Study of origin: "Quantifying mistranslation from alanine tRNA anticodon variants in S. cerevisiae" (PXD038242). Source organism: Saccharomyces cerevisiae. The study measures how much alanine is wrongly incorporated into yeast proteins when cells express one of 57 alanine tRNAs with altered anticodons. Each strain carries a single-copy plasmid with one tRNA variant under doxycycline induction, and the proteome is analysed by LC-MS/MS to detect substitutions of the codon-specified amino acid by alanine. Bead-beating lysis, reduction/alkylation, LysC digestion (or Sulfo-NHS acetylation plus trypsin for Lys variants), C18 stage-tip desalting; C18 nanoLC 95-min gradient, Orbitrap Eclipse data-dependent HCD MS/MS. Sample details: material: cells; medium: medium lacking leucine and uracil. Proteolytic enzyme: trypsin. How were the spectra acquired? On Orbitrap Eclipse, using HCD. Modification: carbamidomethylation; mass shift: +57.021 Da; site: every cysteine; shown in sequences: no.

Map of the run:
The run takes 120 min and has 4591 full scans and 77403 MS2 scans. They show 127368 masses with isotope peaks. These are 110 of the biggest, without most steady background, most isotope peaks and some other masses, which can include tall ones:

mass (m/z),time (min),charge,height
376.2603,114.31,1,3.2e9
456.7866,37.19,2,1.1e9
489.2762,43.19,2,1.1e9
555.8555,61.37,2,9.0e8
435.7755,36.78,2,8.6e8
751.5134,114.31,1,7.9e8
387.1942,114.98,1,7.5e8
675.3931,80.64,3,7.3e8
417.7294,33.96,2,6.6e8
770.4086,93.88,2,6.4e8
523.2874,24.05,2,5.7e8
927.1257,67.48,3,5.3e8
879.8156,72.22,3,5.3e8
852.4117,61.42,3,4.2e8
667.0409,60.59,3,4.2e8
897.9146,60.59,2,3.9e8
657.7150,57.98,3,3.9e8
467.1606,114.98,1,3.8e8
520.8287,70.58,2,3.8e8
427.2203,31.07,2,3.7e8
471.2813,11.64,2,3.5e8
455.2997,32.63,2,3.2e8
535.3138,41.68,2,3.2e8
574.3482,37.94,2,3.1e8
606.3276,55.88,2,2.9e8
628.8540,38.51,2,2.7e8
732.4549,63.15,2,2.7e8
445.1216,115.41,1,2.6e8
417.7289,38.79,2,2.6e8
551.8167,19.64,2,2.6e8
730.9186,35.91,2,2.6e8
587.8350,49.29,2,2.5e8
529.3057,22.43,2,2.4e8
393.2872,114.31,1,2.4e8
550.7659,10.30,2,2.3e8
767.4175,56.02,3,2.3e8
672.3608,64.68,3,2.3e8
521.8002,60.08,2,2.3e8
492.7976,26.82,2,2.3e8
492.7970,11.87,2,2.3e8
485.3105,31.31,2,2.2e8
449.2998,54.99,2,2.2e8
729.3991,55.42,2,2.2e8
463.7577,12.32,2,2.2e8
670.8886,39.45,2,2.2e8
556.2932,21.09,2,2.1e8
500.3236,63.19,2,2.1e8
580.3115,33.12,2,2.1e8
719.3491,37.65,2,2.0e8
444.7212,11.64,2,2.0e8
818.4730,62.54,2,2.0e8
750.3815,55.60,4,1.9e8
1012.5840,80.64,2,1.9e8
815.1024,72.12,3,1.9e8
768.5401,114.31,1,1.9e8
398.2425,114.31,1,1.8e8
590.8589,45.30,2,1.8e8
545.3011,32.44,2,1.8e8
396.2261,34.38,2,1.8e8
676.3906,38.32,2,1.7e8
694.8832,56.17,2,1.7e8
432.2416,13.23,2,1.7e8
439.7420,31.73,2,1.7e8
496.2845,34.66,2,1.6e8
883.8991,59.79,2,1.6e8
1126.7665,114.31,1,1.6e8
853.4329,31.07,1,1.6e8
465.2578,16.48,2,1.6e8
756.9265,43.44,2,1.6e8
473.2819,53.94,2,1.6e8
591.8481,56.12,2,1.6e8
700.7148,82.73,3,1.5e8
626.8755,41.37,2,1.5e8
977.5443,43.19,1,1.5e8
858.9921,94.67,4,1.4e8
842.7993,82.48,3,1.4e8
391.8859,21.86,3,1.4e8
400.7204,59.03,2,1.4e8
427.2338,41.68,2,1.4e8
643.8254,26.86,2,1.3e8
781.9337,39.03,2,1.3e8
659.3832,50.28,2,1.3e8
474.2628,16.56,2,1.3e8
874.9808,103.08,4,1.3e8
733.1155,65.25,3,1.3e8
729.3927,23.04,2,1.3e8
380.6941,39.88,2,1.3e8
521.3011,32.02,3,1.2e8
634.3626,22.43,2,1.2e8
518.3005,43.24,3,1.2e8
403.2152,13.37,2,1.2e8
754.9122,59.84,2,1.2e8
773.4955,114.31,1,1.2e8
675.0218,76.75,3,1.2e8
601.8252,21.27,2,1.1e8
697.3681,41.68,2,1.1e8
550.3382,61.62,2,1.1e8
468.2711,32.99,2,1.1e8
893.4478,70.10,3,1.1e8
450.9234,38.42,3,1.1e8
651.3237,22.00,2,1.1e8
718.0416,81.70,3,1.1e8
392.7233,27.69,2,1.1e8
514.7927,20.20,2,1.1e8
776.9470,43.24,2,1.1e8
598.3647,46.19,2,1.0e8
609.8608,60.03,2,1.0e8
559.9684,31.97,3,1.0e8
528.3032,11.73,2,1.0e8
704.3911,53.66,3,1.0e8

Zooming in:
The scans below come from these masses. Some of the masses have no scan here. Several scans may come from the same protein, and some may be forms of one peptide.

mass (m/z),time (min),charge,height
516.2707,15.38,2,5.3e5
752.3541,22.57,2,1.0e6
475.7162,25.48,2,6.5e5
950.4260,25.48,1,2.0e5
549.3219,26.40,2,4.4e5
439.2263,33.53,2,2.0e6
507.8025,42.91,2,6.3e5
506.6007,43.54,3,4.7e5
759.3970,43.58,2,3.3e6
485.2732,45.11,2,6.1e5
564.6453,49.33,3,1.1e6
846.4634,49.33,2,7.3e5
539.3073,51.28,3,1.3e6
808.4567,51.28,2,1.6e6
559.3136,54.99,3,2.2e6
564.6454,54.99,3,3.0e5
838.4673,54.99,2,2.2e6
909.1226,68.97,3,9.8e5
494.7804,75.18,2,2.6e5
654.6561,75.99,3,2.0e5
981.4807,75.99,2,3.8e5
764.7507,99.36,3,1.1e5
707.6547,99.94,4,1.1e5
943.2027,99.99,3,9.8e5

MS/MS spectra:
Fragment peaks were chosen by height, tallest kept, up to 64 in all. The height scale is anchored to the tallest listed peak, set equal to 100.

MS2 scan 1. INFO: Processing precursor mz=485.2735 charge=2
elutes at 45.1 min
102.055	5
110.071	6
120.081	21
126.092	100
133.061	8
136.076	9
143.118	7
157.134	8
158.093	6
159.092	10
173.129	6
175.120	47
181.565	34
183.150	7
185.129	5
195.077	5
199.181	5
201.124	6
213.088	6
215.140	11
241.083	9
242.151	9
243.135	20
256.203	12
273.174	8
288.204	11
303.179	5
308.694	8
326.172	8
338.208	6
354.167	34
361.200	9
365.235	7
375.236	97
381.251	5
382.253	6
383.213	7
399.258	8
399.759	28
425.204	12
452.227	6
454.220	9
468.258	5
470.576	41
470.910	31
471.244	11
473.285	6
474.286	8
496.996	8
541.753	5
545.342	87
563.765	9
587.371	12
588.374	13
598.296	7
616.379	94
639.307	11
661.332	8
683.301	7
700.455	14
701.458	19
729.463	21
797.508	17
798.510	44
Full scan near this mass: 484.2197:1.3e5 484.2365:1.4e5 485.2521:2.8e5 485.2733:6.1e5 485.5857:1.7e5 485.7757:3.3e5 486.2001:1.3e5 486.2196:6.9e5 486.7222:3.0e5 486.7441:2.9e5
Marked peaks: imm K(ac)-NH3 (126.092), y3 (375.236), y5 (616.379), y4 (545.342), y1 (175.120), b3 (354.167), y6 (729.463), internal EL (243.135), b4 (425.204), y2 (288.204), internal EL-CO (215.140), internal AK[Acetyl] (242.151), b2 (241.083), y5++ (308.694), y4++ (273.174), internal LA-CO (157.134), a3 (326.172), y6++ (365.235), imm K(ac) (143.118), internal SI-CO (173.129), a2 (213.088), y1-NH3 (158.093), internal SI (201.124), internal LA (185.129), imm E (102.055)
Assignment: [Gln->pyro-Glu]-QELAK[Acetyl]SIR [confident, 99%]

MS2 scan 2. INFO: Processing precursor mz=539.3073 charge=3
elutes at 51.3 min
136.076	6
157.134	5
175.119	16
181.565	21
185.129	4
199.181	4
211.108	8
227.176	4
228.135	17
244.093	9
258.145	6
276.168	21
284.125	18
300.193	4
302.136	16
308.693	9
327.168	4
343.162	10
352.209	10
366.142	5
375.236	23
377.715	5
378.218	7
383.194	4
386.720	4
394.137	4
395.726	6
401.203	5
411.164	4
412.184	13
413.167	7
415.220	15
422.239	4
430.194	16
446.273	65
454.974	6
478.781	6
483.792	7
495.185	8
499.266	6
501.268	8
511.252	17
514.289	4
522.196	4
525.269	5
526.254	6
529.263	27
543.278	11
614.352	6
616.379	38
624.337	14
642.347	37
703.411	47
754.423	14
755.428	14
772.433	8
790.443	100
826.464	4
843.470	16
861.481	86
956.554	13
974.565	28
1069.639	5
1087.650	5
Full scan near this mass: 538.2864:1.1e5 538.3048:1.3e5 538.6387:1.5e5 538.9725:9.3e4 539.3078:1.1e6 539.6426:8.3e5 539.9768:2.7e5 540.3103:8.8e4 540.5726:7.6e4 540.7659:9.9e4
Marked peaks: y7 (790.443), y8 (861.481), y4 (446.273), y6 (703.411), y5 (616.379), b6 (642.347), y9 (974.565), b5 (529.263), y3 (375.236), y2 (276.168), internal DSV-H2O (284.125), b2 (228.135), b5-H2O (511.252), internal DSV (302.136), y1 (175.119), y8-H2O (843.470), b4 (430.194), internal DSVI (415.220), b6-H2O (624.337), b7 (755.428), b4-H2O (412.184), y9-H2O (956.554), b3 (343.162), y6++ (352.209), internal QD (244.093), y5++ (308.693), a5 (501.268), y7-H2O (772.433), b2-NH3 (211.108), b4-NH3 (413.167), y7++ (395.726), y9-H2O++ (478.781), internal SK[Acetyl] (258.145), a6 (614.352), internal LA-CO (157.134), y10-H2O (1069.639), y10 (1087.650), internal IL-CO (199.181), b8 (826.464), internal LA (185.129), y7-H2O++ (386.720), internal IL (227.176), internal SVI (300.193), y8-H2O++ (422.239)
Assignment: VQDSVILASSK[Acetyl]AVTR [confident, 99%]

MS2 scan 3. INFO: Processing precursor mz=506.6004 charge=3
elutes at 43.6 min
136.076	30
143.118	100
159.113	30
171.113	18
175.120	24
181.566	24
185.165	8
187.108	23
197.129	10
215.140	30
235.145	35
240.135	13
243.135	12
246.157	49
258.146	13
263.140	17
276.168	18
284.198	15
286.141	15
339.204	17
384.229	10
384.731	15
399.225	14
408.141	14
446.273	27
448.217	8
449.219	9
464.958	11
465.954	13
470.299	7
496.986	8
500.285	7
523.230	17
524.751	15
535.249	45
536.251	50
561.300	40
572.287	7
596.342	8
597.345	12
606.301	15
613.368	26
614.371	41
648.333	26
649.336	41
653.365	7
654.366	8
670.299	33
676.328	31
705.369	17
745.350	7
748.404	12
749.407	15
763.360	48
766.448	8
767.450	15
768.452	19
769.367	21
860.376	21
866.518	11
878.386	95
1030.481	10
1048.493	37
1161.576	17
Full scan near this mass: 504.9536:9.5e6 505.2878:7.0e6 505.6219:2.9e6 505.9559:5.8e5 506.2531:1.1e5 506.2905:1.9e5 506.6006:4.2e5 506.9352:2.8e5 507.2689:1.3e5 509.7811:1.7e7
Marked peaks: a2 (143.118), y7 (878.386), y6 (763.360), y4 (561.300), y8 (1048.493), y5 (676.328), y3 (446.273), y1 (175.120), y7-H2O (860.376), y2 (276.168), b2 (171.113), b4-H2O (339.204), y9 (1161.576), y8++ (524.751), internal LK[Acetyl]D (399.225), b3 (258.146), b3-H2O (240.135), y8-H2O (1030.481), y6-H2O (745.350), b5 (470.299), y9-H2O++ (572.287)
Assignment: GISVLK[Acetyl]DSDDK[Acetyl]TR [probable, 90%]

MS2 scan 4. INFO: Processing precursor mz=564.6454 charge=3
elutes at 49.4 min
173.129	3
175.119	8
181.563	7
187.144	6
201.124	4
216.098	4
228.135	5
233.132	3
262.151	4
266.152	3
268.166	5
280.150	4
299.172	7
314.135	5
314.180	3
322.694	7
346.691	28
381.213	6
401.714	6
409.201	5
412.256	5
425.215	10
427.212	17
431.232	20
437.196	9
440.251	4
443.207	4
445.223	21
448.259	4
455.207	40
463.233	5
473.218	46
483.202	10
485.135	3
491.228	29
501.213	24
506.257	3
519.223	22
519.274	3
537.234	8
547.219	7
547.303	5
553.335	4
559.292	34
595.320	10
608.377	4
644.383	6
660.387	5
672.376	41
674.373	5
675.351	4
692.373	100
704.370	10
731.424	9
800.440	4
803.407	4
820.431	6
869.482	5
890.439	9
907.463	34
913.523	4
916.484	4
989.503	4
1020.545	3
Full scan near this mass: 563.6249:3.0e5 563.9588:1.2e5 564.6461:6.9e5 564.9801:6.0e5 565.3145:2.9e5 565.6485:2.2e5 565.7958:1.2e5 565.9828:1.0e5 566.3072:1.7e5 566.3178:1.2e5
Marked peaks: y5 (692.373), b5 (672.376), b4 (559.292), y7 (907.463), y5++ (346.691), b3 (431.232), y3 (425.215), y4 (595.320), y7-NH3 (890.439), y1 (175.119), internal K[Acetyl]Q (299.172), y6-H2O++ (401.714), y6 (820.431), a5 (644.383), internal PK[Acetyl] (268.166), internal LK[Acetyl]Q (412.256), y5-NH3 (675.351), internal IS (201.124), b4++ (280.150), internal SQ (216.098), b5-CH4SO (608.377), y6-NH3 (803.407), y2 (262.151), internal IS-CO (173.129), a2 (233.132), y8 (1020.545)
Assignment: M[Oxidation]LK[Acetyl]QIISQPK[Acetyl]YSR [probable, 85%]

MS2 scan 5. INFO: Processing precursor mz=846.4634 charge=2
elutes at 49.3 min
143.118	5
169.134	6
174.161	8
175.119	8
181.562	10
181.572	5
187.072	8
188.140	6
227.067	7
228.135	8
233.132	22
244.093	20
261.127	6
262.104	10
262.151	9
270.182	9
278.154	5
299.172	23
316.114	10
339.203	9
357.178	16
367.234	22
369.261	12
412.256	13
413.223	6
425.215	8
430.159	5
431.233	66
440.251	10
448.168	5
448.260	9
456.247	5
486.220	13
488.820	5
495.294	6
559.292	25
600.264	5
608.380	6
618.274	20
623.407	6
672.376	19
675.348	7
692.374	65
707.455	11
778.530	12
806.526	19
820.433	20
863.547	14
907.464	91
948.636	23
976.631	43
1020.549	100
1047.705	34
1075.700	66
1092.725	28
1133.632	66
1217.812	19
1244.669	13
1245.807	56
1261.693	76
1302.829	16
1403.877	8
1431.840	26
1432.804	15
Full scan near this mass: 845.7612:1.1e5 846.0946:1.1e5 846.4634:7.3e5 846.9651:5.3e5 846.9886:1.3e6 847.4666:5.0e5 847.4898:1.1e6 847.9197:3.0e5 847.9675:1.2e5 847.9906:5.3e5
The same neutral mass as scan 4, in a different charge state and at about the same time. Recurring here: that scan's b5, y1, y2, y3, y5, y6, y7 and y8.
Marked peaks: y8 (1020.549), y7 (907.464), y10 (1261.693), y9 (1133.632), b3 (431.233), y5 (692.374), b4 (559.292), internal K[Acetyl]Q (299.172), b3-CH4SO (367.234), a2 (233.132), y6 (820.433), b5 (672.376), internal LK[Acetyl]Q (412.256), y10-NH3 (1244.669), y2 (262.151), y3 (425.215), y1 (175.119), y5-NH3 (675.348), b2 (261.127), b5-CH4SO (608.380), b4-CH4SO (495.294), b3-H2O (413.223), imm K(ac) (143.118)
Assignment: M[Oxidation]LK[Acetyl]QIISQPK[Acetyl]YSR [probable, 90%]

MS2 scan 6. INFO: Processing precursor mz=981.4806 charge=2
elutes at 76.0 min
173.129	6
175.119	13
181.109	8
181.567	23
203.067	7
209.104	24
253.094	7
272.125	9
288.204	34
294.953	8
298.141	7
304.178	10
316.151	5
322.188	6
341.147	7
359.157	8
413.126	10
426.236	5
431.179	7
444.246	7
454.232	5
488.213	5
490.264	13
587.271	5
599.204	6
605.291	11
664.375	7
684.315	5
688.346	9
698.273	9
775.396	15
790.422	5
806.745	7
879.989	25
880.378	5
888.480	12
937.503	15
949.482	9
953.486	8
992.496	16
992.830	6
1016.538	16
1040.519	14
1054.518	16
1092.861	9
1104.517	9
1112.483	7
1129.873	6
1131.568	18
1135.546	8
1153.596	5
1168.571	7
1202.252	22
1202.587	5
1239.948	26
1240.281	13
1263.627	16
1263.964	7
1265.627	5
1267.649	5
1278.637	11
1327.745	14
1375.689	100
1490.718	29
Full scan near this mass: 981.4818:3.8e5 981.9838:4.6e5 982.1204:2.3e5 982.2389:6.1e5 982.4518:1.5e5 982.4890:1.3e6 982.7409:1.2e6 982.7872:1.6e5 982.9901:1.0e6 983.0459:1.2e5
Marked peaks: y11 (1375.689), y2 (288.204), y12 (1490.718), y9 (1131.568), y8 (1016.538), y6 (775.396), y1 (175.119), y4 (490.264), y7 (888.480), y5 (605.291), y10 (1278.637), y11++ (688.346), b3 (272.125), b4 (359.157), internal DSLD (431.179), internal DSL-H2O (298.141), internal DS (203.067), b4-H2O (341.147), b7 (684.315), internal DSL (316.151), internal PFDQ (488.213), b5-H2O (454.232), b6 (587.271)
Assignment: GVDSLDPFDQIK[Acetyl]DSDIR [confident, 99%]

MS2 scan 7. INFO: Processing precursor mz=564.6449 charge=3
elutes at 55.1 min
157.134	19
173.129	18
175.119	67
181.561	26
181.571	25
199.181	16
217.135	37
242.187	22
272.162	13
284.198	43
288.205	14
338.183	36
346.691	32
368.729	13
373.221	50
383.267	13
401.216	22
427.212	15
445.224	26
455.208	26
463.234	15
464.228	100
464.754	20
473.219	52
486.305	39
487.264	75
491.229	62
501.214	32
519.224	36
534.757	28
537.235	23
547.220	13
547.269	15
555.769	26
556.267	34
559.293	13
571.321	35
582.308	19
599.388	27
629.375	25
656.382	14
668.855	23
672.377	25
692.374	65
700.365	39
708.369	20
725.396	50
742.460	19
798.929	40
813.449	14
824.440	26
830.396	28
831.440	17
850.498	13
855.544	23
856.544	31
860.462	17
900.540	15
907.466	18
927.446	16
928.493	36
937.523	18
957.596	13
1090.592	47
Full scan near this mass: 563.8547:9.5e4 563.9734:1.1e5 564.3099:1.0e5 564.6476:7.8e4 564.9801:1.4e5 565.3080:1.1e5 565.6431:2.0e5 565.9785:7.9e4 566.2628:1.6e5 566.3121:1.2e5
Marked peaks: y1 (175.119), y5 (692.374), y5++ (346.691), b5 (672.377), y7 (907.466), b4 (559.293)
Assignment: M[Oxidation]LK[Acetyl]QIISQPK[Acetyl]YSR [unlikely, 35%]

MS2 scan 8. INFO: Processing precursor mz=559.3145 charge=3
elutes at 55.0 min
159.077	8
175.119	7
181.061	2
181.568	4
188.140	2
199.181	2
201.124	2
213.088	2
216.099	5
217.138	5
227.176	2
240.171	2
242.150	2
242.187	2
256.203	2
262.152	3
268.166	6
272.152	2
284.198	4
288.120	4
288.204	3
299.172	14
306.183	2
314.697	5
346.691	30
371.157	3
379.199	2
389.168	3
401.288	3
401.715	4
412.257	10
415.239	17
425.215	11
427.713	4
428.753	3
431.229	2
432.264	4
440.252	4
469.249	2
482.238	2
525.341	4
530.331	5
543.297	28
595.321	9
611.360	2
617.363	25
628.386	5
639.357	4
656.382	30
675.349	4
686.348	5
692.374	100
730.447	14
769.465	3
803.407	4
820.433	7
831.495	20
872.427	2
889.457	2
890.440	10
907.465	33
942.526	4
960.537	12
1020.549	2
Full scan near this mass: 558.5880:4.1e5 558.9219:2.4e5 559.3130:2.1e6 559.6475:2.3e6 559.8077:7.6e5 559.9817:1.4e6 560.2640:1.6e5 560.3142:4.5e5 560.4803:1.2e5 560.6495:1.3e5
Relative to scan 5, this peptide measures about 15.99 Da lighter. Recurring here: scan 5's y1, y2, y3, y5, y6, y7 and y8. Shifted by that mass: that scan's b3 to 415.239, b4 to 543.297, b5 to 656.382.
Marked peaks: y5 (692.374), y7 (907.465), b5 (656.382), y5++ (346.691), b4 (543.297), b3 (415.239), internal K[Acetyl]Q (299.172), y3 (425.215), internal LK[Acetyl]Q (412.257), y7-NH3 (890.440), y4 (595.321), y1 (175.119), y6 (820.433), internal PK[Acetyl] (268.166), internal SQ (216.099), a5 (628.386), a2 (217.138), internal LK[Acetyl] (284.198), y5-NH3 (675.349), y6-NH3 (803.407), y6-H2O++ (401.715), b5-NH3 (639.357), internal LK[Acetyl]QI (525.341), b6 (769.465), y2 (262.152), b7++ (428.753), internal LK[Acetyl]-CO (256.203), y8 (1020.549), internal II (227.176), internal IS (201.124), b4++ (272.152), internal PK[Acetyl]Y (431.229), internal PK[Acetyl]-CO (240.171), internal II-CO (199.181), internal QI (242.150), y7-H2O (889.457)
Assignment: MLK[Acetyl]QIISQPK[Acetyl]YSR [probable, 90%]

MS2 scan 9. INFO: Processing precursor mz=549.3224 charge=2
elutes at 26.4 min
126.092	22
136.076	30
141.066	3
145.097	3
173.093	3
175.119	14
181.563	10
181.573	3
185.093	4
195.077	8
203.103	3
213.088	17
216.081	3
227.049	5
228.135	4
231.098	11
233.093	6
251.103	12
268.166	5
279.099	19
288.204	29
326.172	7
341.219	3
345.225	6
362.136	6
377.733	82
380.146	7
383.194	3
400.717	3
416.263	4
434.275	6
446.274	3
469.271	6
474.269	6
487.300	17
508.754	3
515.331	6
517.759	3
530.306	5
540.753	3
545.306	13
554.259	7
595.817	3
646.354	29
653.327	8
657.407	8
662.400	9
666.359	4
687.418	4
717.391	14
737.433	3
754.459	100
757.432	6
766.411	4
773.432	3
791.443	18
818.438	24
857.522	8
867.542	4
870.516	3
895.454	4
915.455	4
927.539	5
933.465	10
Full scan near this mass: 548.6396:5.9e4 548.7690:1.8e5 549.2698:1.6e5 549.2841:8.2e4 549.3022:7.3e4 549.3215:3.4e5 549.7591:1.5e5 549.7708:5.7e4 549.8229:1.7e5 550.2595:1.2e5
Marked peaks: y6 (754.459), y6++ (377.733), imm K(ac)-NH3 (126.092), b2-H2O (213.088), y4 (487.300), y1 (175.119), b2 (231.098), y5 (657.407), b3-H2O (326.172), y7++ (434.275), y2 (345.225), internal PK[Acetyl] (268.166), y7 (867.542), y3 (416.263), a2 (203.103), y6-NH3 (737.433)
Assignment: ETIPK[Acetyl]AAK[Acetyl]R [probable, 90%]

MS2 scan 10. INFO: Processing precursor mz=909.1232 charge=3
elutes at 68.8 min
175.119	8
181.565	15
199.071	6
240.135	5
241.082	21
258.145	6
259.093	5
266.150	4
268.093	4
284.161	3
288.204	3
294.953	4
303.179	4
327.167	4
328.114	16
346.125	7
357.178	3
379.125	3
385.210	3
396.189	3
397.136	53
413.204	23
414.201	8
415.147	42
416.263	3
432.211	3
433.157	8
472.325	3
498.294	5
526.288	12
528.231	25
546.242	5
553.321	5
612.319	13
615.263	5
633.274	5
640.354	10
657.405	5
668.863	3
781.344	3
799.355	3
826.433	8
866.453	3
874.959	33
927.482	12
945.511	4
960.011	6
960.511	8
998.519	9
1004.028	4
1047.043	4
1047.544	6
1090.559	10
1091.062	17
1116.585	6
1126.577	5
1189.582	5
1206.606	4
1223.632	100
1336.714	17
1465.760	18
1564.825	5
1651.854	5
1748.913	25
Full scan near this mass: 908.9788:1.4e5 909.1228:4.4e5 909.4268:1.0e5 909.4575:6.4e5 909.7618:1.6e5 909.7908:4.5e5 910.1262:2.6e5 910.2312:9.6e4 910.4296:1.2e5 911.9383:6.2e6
Marked peaks: y10 (1223.632), b4-H2O (415.147), y15++ (874.959), y15 (1748.913), b5-H2O (528.231), internal PSVE (413.204), b2-H2O (241.082), y12 (1465.760), y19++ isotope (1091.062), y11 (1336.714), b3-H2O (328.114), y10++ (612.319), internal PSVEL (526.288), y7 (927.482), y19++ (1090.559), y5 (640.354), y8 (998.519), y6 (826.433), b4 (433.157), y16++ isotope (960.511), y1 (175.119), b3 (346.125), y18++ isotope (1047.544), internal SK[Acetyl] (258.145), y16++ (960.011), b2 (259.093), internal SK[Acetyl]-H2O (240.135), y9 (1126.577), y14 (1651.854), b6 (633.274), y4 (553.321), b6-H2O (615.263), b5 (546.242), y13 (1564.825), y2 (303.179), internal PSV-H2O (266.150), y10-NH3 (1206.606), y18++ (1047.043), y15-NH3++ (866.453), y3 (416.263), internal PSV (284.161), y11++ (668.863), internal SSSK[Acetyl] (432.211)
Assignment: [Acetyl]-SESSISSSK[Acetyl]PSVELPQATWSHLQR [confident, 99%]

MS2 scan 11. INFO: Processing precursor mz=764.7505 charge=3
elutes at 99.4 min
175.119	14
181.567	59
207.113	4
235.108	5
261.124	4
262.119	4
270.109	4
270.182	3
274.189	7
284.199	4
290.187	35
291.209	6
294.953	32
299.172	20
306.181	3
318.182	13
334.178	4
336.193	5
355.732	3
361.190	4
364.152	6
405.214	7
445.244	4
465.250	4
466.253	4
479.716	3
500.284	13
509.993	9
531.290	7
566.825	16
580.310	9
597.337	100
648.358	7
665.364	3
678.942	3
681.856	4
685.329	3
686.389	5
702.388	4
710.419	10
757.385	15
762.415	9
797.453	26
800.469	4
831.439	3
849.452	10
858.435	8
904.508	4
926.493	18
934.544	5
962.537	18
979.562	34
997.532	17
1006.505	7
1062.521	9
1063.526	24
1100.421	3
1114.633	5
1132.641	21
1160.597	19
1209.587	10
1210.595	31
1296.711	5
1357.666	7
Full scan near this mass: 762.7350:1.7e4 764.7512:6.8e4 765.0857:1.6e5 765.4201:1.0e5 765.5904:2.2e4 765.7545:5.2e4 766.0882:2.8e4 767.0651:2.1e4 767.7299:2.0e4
Marked peaks: y5 (597.337), internal K[Acetyl]F-CO (290.187), y7 (797.453), b9 (1132.641), y5++ (299.172), y10 (1160.597), y8 (926.493), b8 (962.537), y9 (997.532), b9++ (566.825), y1 (175.119), internal K[Acetyl]F (318.182), y4 (500.284), y6 (710.419), b7 (849.452), y5-NH3 (580.310), internal SK[Acetyl]F (405.214), b10++ (648.358), internal YAE (364.152), a8 (934.544), internal PALSK[Acetyl]F (686.389), internal YA (235.108), b9-H2O (1114.633), b4 (445.244), internal YA-CO (207.113), internal K[Acetyl]Y (334.178), b2 (261.124), internal IK[Acetyl] (284.199), b6 (702.388), internal K[Acetyl]Y-CO (306.181), b7-H2O (831.439)
Assignment: YPALSK[Acetyl]FIK[Acetyl]YAESLPPVER [likely, 70%]

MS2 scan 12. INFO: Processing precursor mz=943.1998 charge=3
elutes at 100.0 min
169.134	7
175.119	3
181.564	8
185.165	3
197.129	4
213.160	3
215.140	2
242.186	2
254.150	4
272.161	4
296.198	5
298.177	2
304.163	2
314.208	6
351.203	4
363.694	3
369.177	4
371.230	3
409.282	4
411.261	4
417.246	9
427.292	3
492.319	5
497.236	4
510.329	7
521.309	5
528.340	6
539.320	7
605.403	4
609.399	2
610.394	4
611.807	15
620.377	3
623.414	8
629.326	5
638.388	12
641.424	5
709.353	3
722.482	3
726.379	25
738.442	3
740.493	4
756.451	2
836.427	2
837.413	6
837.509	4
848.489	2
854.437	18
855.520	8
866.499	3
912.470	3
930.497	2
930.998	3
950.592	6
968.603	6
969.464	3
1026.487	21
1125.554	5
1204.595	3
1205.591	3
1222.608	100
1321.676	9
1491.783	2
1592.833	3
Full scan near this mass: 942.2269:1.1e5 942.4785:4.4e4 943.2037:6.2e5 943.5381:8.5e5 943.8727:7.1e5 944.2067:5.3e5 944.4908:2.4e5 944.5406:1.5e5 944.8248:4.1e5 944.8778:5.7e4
Marked peaks: y11 (1222.608), y6 (726.379), y9 (1026.487), y7 (854.437), y11++ (611.807), internal PGLTK[Acetyl]V (638.388), y3 (417.246), y12 (1321.676), b6-H2O (623.414), b8 (855.520), internal PGLTK[Acetyl] (539.320), b5-H2O (510.329), internal VP-CO (169.134), b3 (314.208), b9 (968.603), b9-H2O (950.592), b5 (528.340), y7-NH3 (837.413), b3-H2O (296.198), b6 (641.424), y10 (1125.554), y5 (629.326), internal TK[Acetyl] (272.161), internal PVGD (369.177), b8-H2O (837.509), b4-H2O (409.282), b7 (740.493), internal PVGDQ (497.236), internal VP (197.129), internal PVG (254.150), b7-H2O (722.482), y8 (969.464), b2 (213.160), a2 (185.165), y17++ isotope (930.998), y11-NH3 (1205.591), internal TK[Acetyl]V (371.230), y1 (175.119), y11-H2O (1204.595), y6++ (363.694), y6-NH3 (709.353), y14 (1592.833), b4 (427.292), internal LT (215.140), y7-H2O (836.427), y13 (1491.783), y2 (304.163), y17++ (930.497)
Assignment: VLTLTLVDLPGLTK[Acetyl]VPVGDQPPDIER [confident, 99%]

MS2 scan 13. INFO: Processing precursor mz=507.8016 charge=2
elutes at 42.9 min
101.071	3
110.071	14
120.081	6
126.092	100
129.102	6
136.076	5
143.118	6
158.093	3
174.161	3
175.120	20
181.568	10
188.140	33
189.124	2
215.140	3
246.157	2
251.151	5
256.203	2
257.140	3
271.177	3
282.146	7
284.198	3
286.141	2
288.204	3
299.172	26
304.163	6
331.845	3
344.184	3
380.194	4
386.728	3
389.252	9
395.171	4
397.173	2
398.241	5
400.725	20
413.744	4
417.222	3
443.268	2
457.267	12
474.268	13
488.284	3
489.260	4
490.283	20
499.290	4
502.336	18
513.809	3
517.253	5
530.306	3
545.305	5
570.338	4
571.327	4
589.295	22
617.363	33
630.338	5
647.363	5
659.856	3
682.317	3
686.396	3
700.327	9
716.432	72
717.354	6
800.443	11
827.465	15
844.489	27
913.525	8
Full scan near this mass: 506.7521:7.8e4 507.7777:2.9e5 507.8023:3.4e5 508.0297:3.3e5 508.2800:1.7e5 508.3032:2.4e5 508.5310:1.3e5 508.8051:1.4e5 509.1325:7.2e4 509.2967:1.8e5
Marked peaks: imm K(ac)-NH3 (126.092), y6 (716.432), y5 (617.363), y7 (844.489), b2 (299.172), y1 (175.120), y4 (502.336), y7-NH3 (827.465), y3 (389.252), b2-NH3 (282.146), a1 (143.118), b3 (398.241), parent-NH3++ (499.290), y7-H2O++ (413.744), y1-NH3 (158.093), y2 (288.204), imm Q (101.071), b4++ (257.140), a2 (271.177)
Assignment: K[Acetyl]QVDLTLR [confident, 99%]

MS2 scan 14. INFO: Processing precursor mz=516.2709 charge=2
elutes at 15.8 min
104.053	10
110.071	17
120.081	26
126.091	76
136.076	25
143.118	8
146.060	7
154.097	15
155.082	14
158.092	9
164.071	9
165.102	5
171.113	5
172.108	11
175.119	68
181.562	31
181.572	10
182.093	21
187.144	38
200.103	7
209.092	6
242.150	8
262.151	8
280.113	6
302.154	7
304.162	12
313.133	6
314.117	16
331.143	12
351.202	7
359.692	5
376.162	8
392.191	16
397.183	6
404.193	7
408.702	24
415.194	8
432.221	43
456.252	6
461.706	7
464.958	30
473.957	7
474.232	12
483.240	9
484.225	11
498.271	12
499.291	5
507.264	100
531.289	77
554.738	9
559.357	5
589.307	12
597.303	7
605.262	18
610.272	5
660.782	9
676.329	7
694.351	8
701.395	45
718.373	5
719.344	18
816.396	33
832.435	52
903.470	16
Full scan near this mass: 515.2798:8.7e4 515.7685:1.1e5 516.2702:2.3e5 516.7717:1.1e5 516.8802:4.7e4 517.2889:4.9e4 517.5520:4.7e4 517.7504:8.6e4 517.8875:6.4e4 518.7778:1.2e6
Marked peaks: parent-H2O++ (507.264), y4 (531.289), imm K(ac)-NH3 (126.091), y1 (175.119), y6 (832.435), y5 (701.395), y3 (432.221), b2-H2O (182.093), y7 (903.470), b3-NH3 (314.117), b3 (331.143), y2 (304.162), a2 (172.108), b4-NH3 (484.225), imm M (104.053), y1-NH3 (158.092), b4-H2O (483.240), y3-NH3 (415.194), imm K(ac) (143.118), b2 (200.103), y5++ (351.202), internal MK[Acetyl] (302.154), b3-H2O (313.133)
Assignment: QAMK[Acetyl]VQER [confident, 99%]

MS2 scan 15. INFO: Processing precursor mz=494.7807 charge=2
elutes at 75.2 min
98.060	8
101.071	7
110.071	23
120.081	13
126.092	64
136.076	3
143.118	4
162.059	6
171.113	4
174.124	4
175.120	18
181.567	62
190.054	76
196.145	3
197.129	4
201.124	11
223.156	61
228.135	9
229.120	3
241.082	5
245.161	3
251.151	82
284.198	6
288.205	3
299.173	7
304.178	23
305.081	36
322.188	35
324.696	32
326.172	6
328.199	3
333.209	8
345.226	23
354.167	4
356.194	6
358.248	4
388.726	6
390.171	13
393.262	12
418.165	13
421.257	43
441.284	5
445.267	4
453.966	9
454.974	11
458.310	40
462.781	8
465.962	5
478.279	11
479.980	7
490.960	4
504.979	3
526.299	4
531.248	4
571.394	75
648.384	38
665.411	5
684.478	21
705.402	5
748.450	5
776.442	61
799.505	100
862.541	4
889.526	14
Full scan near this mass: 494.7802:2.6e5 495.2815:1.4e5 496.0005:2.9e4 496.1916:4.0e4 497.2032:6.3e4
Marked peaks: y7 (799.505), b1 (190.054), y5 (571.394), y4 (458.310), b2 (305.081), y3 (345.226), y6 (684.478), y1 (175.120), a3 (390.171), b3 (418.165), parent-CH4SO++ (462.781), a1 (162.059), internal ILG (284.198), b2-CH4SO (241.082), y4-NH3 (441.284), b4 (531.248), b3-CH4SO (354.167), y3-NH3 (328.199), y2 (288.205)
Assignment: [Acetyl]-M[Oxidation]DIILGIR [confident, 99%]

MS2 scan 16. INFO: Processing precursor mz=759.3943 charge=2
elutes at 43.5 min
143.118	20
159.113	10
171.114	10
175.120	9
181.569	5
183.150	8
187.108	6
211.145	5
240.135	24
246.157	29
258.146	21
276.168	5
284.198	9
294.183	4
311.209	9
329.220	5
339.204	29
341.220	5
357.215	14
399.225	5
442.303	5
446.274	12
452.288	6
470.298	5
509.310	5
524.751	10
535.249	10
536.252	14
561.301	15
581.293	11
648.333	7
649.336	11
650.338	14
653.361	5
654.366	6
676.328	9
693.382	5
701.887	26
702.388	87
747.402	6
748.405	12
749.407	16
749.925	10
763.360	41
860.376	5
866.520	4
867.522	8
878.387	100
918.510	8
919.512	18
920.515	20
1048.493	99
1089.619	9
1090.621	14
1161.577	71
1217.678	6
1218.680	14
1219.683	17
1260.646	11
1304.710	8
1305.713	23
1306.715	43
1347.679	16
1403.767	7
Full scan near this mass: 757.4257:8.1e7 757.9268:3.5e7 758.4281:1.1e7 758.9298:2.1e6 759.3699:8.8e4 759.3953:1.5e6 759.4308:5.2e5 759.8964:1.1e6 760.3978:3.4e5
The same neutral mass as scan 3, at another charge and at about the same time. Shared peaks include that scan's y3, y4, y5, y6, y7, y8, y8++ and y9.
Marked peaks: y7 (878.387), y8 (1048.493), y9 (1161.577), y6 (763.360), b4-H2O (339.204), b3-H2O (240.135), b3 (258.146), a2 (143.118), y11 (1347.679), y4 (561.301), b4 (357.215), y3 (446.274), y9++ (581.293), y10 (1260.646), internal SV-CO (159.113), y8++ (524.751), b2 (171.114), y1 (175.120), internal LK[Acetyl] (284.198), y5 (676.328), internal SV (187.108), b5-H2O (452.288), a4 (329.220), y2 (276.168), b5 (470.298), y7-H2O (860.376), internal LK[Acetyl]D (399.225), a5 (442.303)
Assignment: GISVLK[Acetyl]DSDDK[Acetyl]TR [probable, 90%]

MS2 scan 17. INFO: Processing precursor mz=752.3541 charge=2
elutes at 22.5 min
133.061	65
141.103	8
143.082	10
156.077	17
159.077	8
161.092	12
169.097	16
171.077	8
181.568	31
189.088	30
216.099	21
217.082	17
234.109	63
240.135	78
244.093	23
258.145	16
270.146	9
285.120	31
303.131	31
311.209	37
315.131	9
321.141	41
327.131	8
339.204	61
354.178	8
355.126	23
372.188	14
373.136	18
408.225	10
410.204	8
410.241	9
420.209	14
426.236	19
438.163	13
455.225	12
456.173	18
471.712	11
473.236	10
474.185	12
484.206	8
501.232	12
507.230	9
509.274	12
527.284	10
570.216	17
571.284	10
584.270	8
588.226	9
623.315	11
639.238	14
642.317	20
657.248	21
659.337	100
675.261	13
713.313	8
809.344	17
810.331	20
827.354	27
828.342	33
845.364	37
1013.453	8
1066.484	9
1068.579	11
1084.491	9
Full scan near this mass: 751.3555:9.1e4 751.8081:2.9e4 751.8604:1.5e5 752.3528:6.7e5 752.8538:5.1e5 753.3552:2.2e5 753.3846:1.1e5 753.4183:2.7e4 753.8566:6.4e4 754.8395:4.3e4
Marked peaks: y7 (659.337), internal PAA (240.135), y1 (133.061), y2 (234.109), internal K[Acetyl]PA (339.204), y3 (321.141), b7 (845.364), b7-NH3 (828.342), y3-H2O (303.131), internal ST (189.088), b7-H2O (827.354), internal DQ (244.093), b3-H2O (355.126), y2-H2O (216.099), b6-H2O (657.248), internal SK[Acetyl]PA (426.236), b3 (373.136), b4-H2O (456.173), b5-H2O (570.216), a2 (217.082), internal PA (169.097), internal SK[Acetyl] (258.145), internal NSK[Acetyl] (372.188), y4 (420.209), b6 (675.261), internal ST-CO (161.092), b4 (474.185), b8++ (471.712), internal AA (143.082), internal PAAVST (527.284), y5-H2O (473.236), internal K[Acetyl]PAA (410.241), b5 (588.226), b10 (1084.491), b9++ (507.230), b10-H2O (1066.484), internal ST-H2O (171.077), internal NSK[Acetyl]-H2O (354.178), b9 (1013.453), internal PA-CO (141.103)
Assignment: EDQTNSK[Acetyl]PAAVSTN [confident, 99%]

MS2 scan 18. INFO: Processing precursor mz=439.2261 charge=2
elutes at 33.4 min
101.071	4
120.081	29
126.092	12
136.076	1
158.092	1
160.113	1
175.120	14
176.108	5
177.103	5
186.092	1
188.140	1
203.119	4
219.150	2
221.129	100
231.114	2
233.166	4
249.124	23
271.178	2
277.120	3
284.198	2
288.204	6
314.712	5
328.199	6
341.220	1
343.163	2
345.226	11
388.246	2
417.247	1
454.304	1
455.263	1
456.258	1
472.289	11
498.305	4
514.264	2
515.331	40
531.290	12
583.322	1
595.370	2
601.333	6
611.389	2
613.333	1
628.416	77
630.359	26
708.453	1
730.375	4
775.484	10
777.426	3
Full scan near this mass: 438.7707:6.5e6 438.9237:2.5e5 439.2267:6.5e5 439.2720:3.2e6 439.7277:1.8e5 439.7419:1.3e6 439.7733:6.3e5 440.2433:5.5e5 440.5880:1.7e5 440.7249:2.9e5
Marked peaks: imm F (120.081), a2 (249.124), y1 (175.120), y4 (472.289), y2 (288.204), y5 (601.333), y6 (730.375), b2 (277.120), y2-NH3 (271.178), y5-H2O (583.322), y4-NH3 (455.263), y1-NH3 (158.092)
Assignment: FEEPSLR [confident, 99%]
Likely co-fragmented peptide: TFVNEIR (2+, m/z 439.74): y3 (417.247), y4 (531.290), y5 (630.359), y6 (777.426)

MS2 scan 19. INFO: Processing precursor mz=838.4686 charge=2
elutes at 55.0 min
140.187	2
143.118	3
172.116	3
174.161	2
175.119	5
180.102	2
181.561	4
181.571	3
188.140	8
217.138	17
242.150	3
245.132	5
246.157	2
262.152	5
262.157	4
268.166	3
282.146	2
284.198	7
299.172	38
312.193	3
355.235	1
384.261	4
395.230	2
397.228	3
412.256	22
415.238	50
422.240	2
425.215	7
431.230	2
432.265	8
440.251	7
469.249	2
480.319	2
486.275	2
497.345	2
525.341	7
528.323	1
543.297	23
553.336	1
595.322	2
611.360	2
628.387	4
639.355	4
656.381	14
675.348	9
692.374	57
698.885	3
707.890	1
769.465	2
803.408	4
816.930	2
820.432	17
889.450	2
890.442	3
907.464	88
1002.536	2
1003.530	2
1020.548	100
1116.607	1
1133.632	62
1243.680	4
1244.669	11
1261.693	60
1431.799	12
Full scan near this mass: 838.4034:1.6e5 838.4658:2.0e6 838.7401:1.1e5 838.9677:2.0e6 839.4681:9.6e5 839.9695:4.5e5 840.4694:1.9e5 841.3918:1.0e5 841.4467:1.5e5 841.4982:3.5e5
The same neutral mass as scan 8, in a different charge state and at about the same time. Recurring here: scan 8's y1, y2, y3, y4, y5, y6, y7 and y8.
Marked peaks: y8 (1020.548), y7 (907.464), y9 (1133.632), y10 (1261.693), y5 (692.374), b3 (415.238), internal K[Acetyl]Q (299.172), b4 (543.297), internal LK[Acetyl]Q (412.256), a2 (217.138), y6 (820.432), b5 (656.381), y11 (1431.799), y10-NH3 (1244.669), y5-NH3 (675.348), y3 (425.215), internal LK[Acetyl]QI (525.341), internal LK[Acetyl] (284.198), y1 (175.119), b2 (245.132), y2 (262.152), a5 (628.387), b5-NH3 (639.355), y10-H2O (1243.680), y6-NH3 (803.408), internal PK[Acetyl] (268.166), b3-H2O (397.228), y7-NH3 (890.442), imm K(ac) (143.118), internal QI (242.150), b11-H2O++ (698.885), b6 (769.465), y8-NH3 (1003.530), internal PK[Acetyl]Y (431.230), y8-H2O (1002.536), y4 (595.322), y7-H2O (889.450), y9-NH3 (1116.607), internal QII (355.235), b11++ (707.890)
Assignment: MLK[Acetyl]QIISQPK[Acetyl]YSR [probable, 90%]

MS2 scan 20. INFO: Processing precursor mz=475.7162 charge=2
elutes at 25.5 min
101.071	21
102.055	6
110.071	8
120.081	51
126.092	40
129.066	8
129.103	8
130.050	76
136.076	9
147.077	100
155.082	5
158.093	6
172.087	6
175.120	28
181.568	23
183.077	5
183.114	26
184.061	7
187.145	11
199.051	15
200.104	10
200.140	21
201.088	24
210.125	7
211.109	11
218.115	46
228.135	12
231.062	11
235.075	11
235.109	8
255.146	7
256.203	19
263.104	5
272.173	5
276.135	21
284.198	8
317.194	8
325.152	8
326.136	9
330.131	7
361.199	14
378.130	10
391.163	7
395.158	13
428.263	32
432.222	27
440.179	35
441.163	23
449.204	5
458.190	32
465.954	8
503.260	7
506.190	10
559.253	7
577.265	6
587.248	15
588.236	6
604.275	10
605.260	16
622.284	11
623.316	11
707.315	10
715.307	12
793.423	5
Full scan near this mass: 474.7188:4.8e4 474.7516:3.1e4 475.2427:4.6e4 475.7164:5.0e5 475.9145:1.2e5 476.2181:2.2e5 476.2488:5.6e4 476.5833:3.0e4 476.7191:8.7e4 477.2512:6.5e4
Marked peaks: y1 (147.077), y1-NH3 (130.050), imm F (120.081), y2 (218.115), b4-H2O (440.179), b4 (458.190), y2-NH3 (201.088), b4-NH3 (441.163), a2 (200.140), a1 (101.071), internal FQ (276.135), b5 (605.260), b5-H2O (587.248), b2 (228.135), b6-H2O (715.307), b2-NH3 (211.109), internal DD (231.062), y2-H2O (200.104), internal DDF (378.130), internal DDFQ (506.190), b3-NH3 (326.136), internal DF-CO (235.109), b3-H2O (325.152), y1-H2O (129.066), internal VDD (330.131), b2-H2O (210.125), internal DFQ (391.163), a5 (577.265), b5-NH3 (588.236), internal DF (263.104)
Assignment: QVDDFQAQ [confident, 99%]

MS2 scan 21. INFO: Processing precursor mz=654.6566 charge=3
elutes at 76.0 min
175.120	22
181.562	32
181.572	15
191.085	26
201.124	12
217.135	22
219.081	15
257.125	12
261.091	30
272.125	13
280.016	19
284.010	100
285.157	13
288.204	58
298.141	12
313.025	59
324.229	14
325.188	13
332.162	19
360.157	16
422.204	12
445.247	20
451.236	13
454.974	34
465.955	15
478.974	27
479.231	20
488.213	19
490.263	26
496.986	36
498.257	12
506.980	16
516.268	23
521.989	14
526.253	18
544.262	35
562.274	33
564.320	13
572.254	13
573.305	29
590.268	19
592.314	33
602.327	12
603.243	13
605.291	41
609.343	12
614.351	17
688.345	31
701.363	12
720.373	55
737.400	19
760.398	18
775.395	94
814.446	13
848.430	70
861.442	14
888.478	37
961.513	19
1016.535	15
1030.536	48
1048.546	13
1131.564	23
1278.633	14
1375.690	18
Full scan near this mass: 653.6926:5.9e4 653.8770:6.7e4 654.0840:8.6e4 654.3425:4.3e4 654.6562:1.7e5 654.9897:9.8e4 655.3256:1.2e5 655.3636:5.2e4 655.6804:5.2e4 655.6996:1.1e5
Same neutral mass as scan 6, at another charge and at about the same time. Recurring here: that scan's y5, y6, y7, y8, y9, y10, y11 and y11++.
Marked peaks: y6 (775.395), y2 (288.204), y5 (605.291), y7 (888.478), y11++ (688.345), y4 (490.263), y9 (1131.564), y1 (175.120), internal PFDQ (488.213), y11 (1375.690), internal DPF (360.157), y8 (1016.535), y10 (1278.633), b3 (272.125)
Assignment: GVDSLDPFDQIK[Acetyl]DSDIR [confident, 99%]

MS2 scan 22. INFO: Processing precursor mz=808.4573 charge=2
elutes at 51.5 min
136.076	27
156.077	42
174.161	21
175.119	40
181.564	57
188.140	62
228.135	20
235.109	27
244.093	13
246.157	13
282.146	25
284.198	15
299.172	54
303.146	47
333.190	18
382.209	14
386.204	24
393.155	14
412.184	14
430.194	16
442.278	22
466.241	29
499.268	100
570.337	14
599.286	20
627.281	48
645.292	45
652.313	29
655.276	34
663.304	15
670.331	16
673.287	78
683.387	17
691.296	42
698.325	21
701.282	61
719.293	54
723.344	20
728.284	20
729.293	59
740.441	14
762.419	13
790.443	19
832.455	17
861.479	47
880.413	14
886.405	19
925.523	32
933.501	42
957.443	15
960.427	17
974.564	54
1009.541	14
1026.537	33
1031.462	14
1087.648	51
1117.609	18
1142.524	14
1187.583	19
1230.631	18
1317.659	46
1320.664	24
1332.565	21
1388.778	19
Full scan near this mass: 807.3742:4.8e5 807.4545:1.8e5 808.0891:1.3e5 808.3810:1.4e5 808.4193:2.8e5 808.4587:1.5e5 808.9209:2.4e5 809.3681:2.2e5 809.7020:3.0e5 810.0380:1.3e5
The same neutral mass as scan 2, at another charge and at about the same time. Recurring here: scan 2's b2, b4, y1, y7, y8, y9 and y10.
Marked peaks: y9 (974.564), y10 (1087.648), y8 (861.479), y1 (175.119), b2 (228.135), y7 (790.443), y13 (1388.778), b4 (430.194), b4-H2O (412.184)
Assignment: VQDSVILASSK[Acetyl]AVTR [probable, 90%]

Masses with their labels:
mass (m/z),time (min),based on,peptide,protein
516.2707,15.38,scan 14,QAMK[Acetyl]VQER,HIP1
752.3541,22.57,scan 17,EDQTNSK[Acetyl]PAAVSTN,PET10
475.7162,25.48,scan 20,QVDDFQAQ,PRE1
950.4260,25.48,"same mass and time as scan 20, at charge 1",QVDDFQAQ,PRE1
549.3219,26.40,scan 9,ETIPK[Acetyl]AAK[Acetyl]R,HIP1
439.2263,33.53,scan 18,FEEPSLR,VPS1
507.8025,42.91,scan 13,K[Acetyl]QVDLTLR,HIP1
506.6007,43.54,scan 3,GISVLK[Acetyl]DSDDK[Acetyl]TR,PRE1
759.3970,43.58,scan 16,GISVLK[Acetyl]DSDDK[Acetyl]TR,PRE1
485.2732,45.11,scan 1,[Gln->pyro-Glu]-QELAK[Acetyl]SIR,PRE1
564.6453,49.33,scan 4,M[Oxidation]LK[Acetyl]QIISQPK[Acetyl]YSR,VPS1
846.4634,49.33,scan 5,M[Oxidation]LK[Acetyl]QIISQPK[Acetyl]YSR,VPS1
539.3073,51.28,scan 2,VQDSVILASSK[Acetyl]AVTR,PRE1
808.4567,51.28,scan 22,VQDSVILASSK[Acetyl]AVTR,PRE1
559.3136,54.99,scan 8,MLK[Acetyl]QIISQPK[Acetyl]YSR,VPS1
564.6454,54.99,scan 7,M[Oxidation]LK[Acetyl]QIISQPK[Acetyl]YSR (only a guess),"VPS1, if the peptide is right"
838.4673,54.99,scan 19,MLK[Acetyl]QIISQPK[Acetyl]YSR,VPS1
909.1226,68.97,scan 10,[Acetyl]-SESSISSSK[Acetyl]PSVELPQATWSHLQR,PET10
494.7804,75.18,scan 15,[Acetyl]-M[Oxidation]DIILGIR,PRE1
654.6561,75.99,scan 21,GVDSLDPFDQIK[Acetyl]DSDIR,VPS1
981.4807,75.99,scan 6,GVDSLDPFDQIK[Acetyl]DSDIR,VPS1
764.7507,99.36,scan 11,YPALSK[Acetyl]FIK[Acetyl]YAESLPPVER (uncertain),"PET10, if the peptide is right"
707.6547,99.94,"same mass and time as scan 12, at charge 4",VLTLTLVDLPGLTK[Acetyl]VPVGDQPPDIER,VPS1
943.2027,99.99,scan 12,VLTLTLVDLPGLTK[Acetyl]VPVGDQPPDIER,VPS1

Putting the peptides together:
- Scans 1, 2, 3, 15, 16, 20 and 22: 5 peptides of Proteasome subunit beta type-4 (PRE1, P22141). These scans cover residues 1-36, 86-93 and 191-198 of its 198 residues.
- Scans 4, 5, 6, 8, 12, 18, 19 and 21: 4 peptides of Vacuolar protein sorting-associated protein 1 (VPS1, P21576). These scans cover residues 171-196, 412-428, 459-465 and 477-489 of its 704 residues. Scan 7 may belong here too.
- Scans 9, 13 and 14: 3 peptides of Histidine permease (HIP1, P06775). These scans cover residues 313-321, 476-483 and 571-578 of its 603 residues.
- Scans 10 and 17: 2 peptides of Protein PET10 (PET10, P36139). These scans cover residues 2-25 and 270-283 of its 283 residues. Scan 11 may belong here too.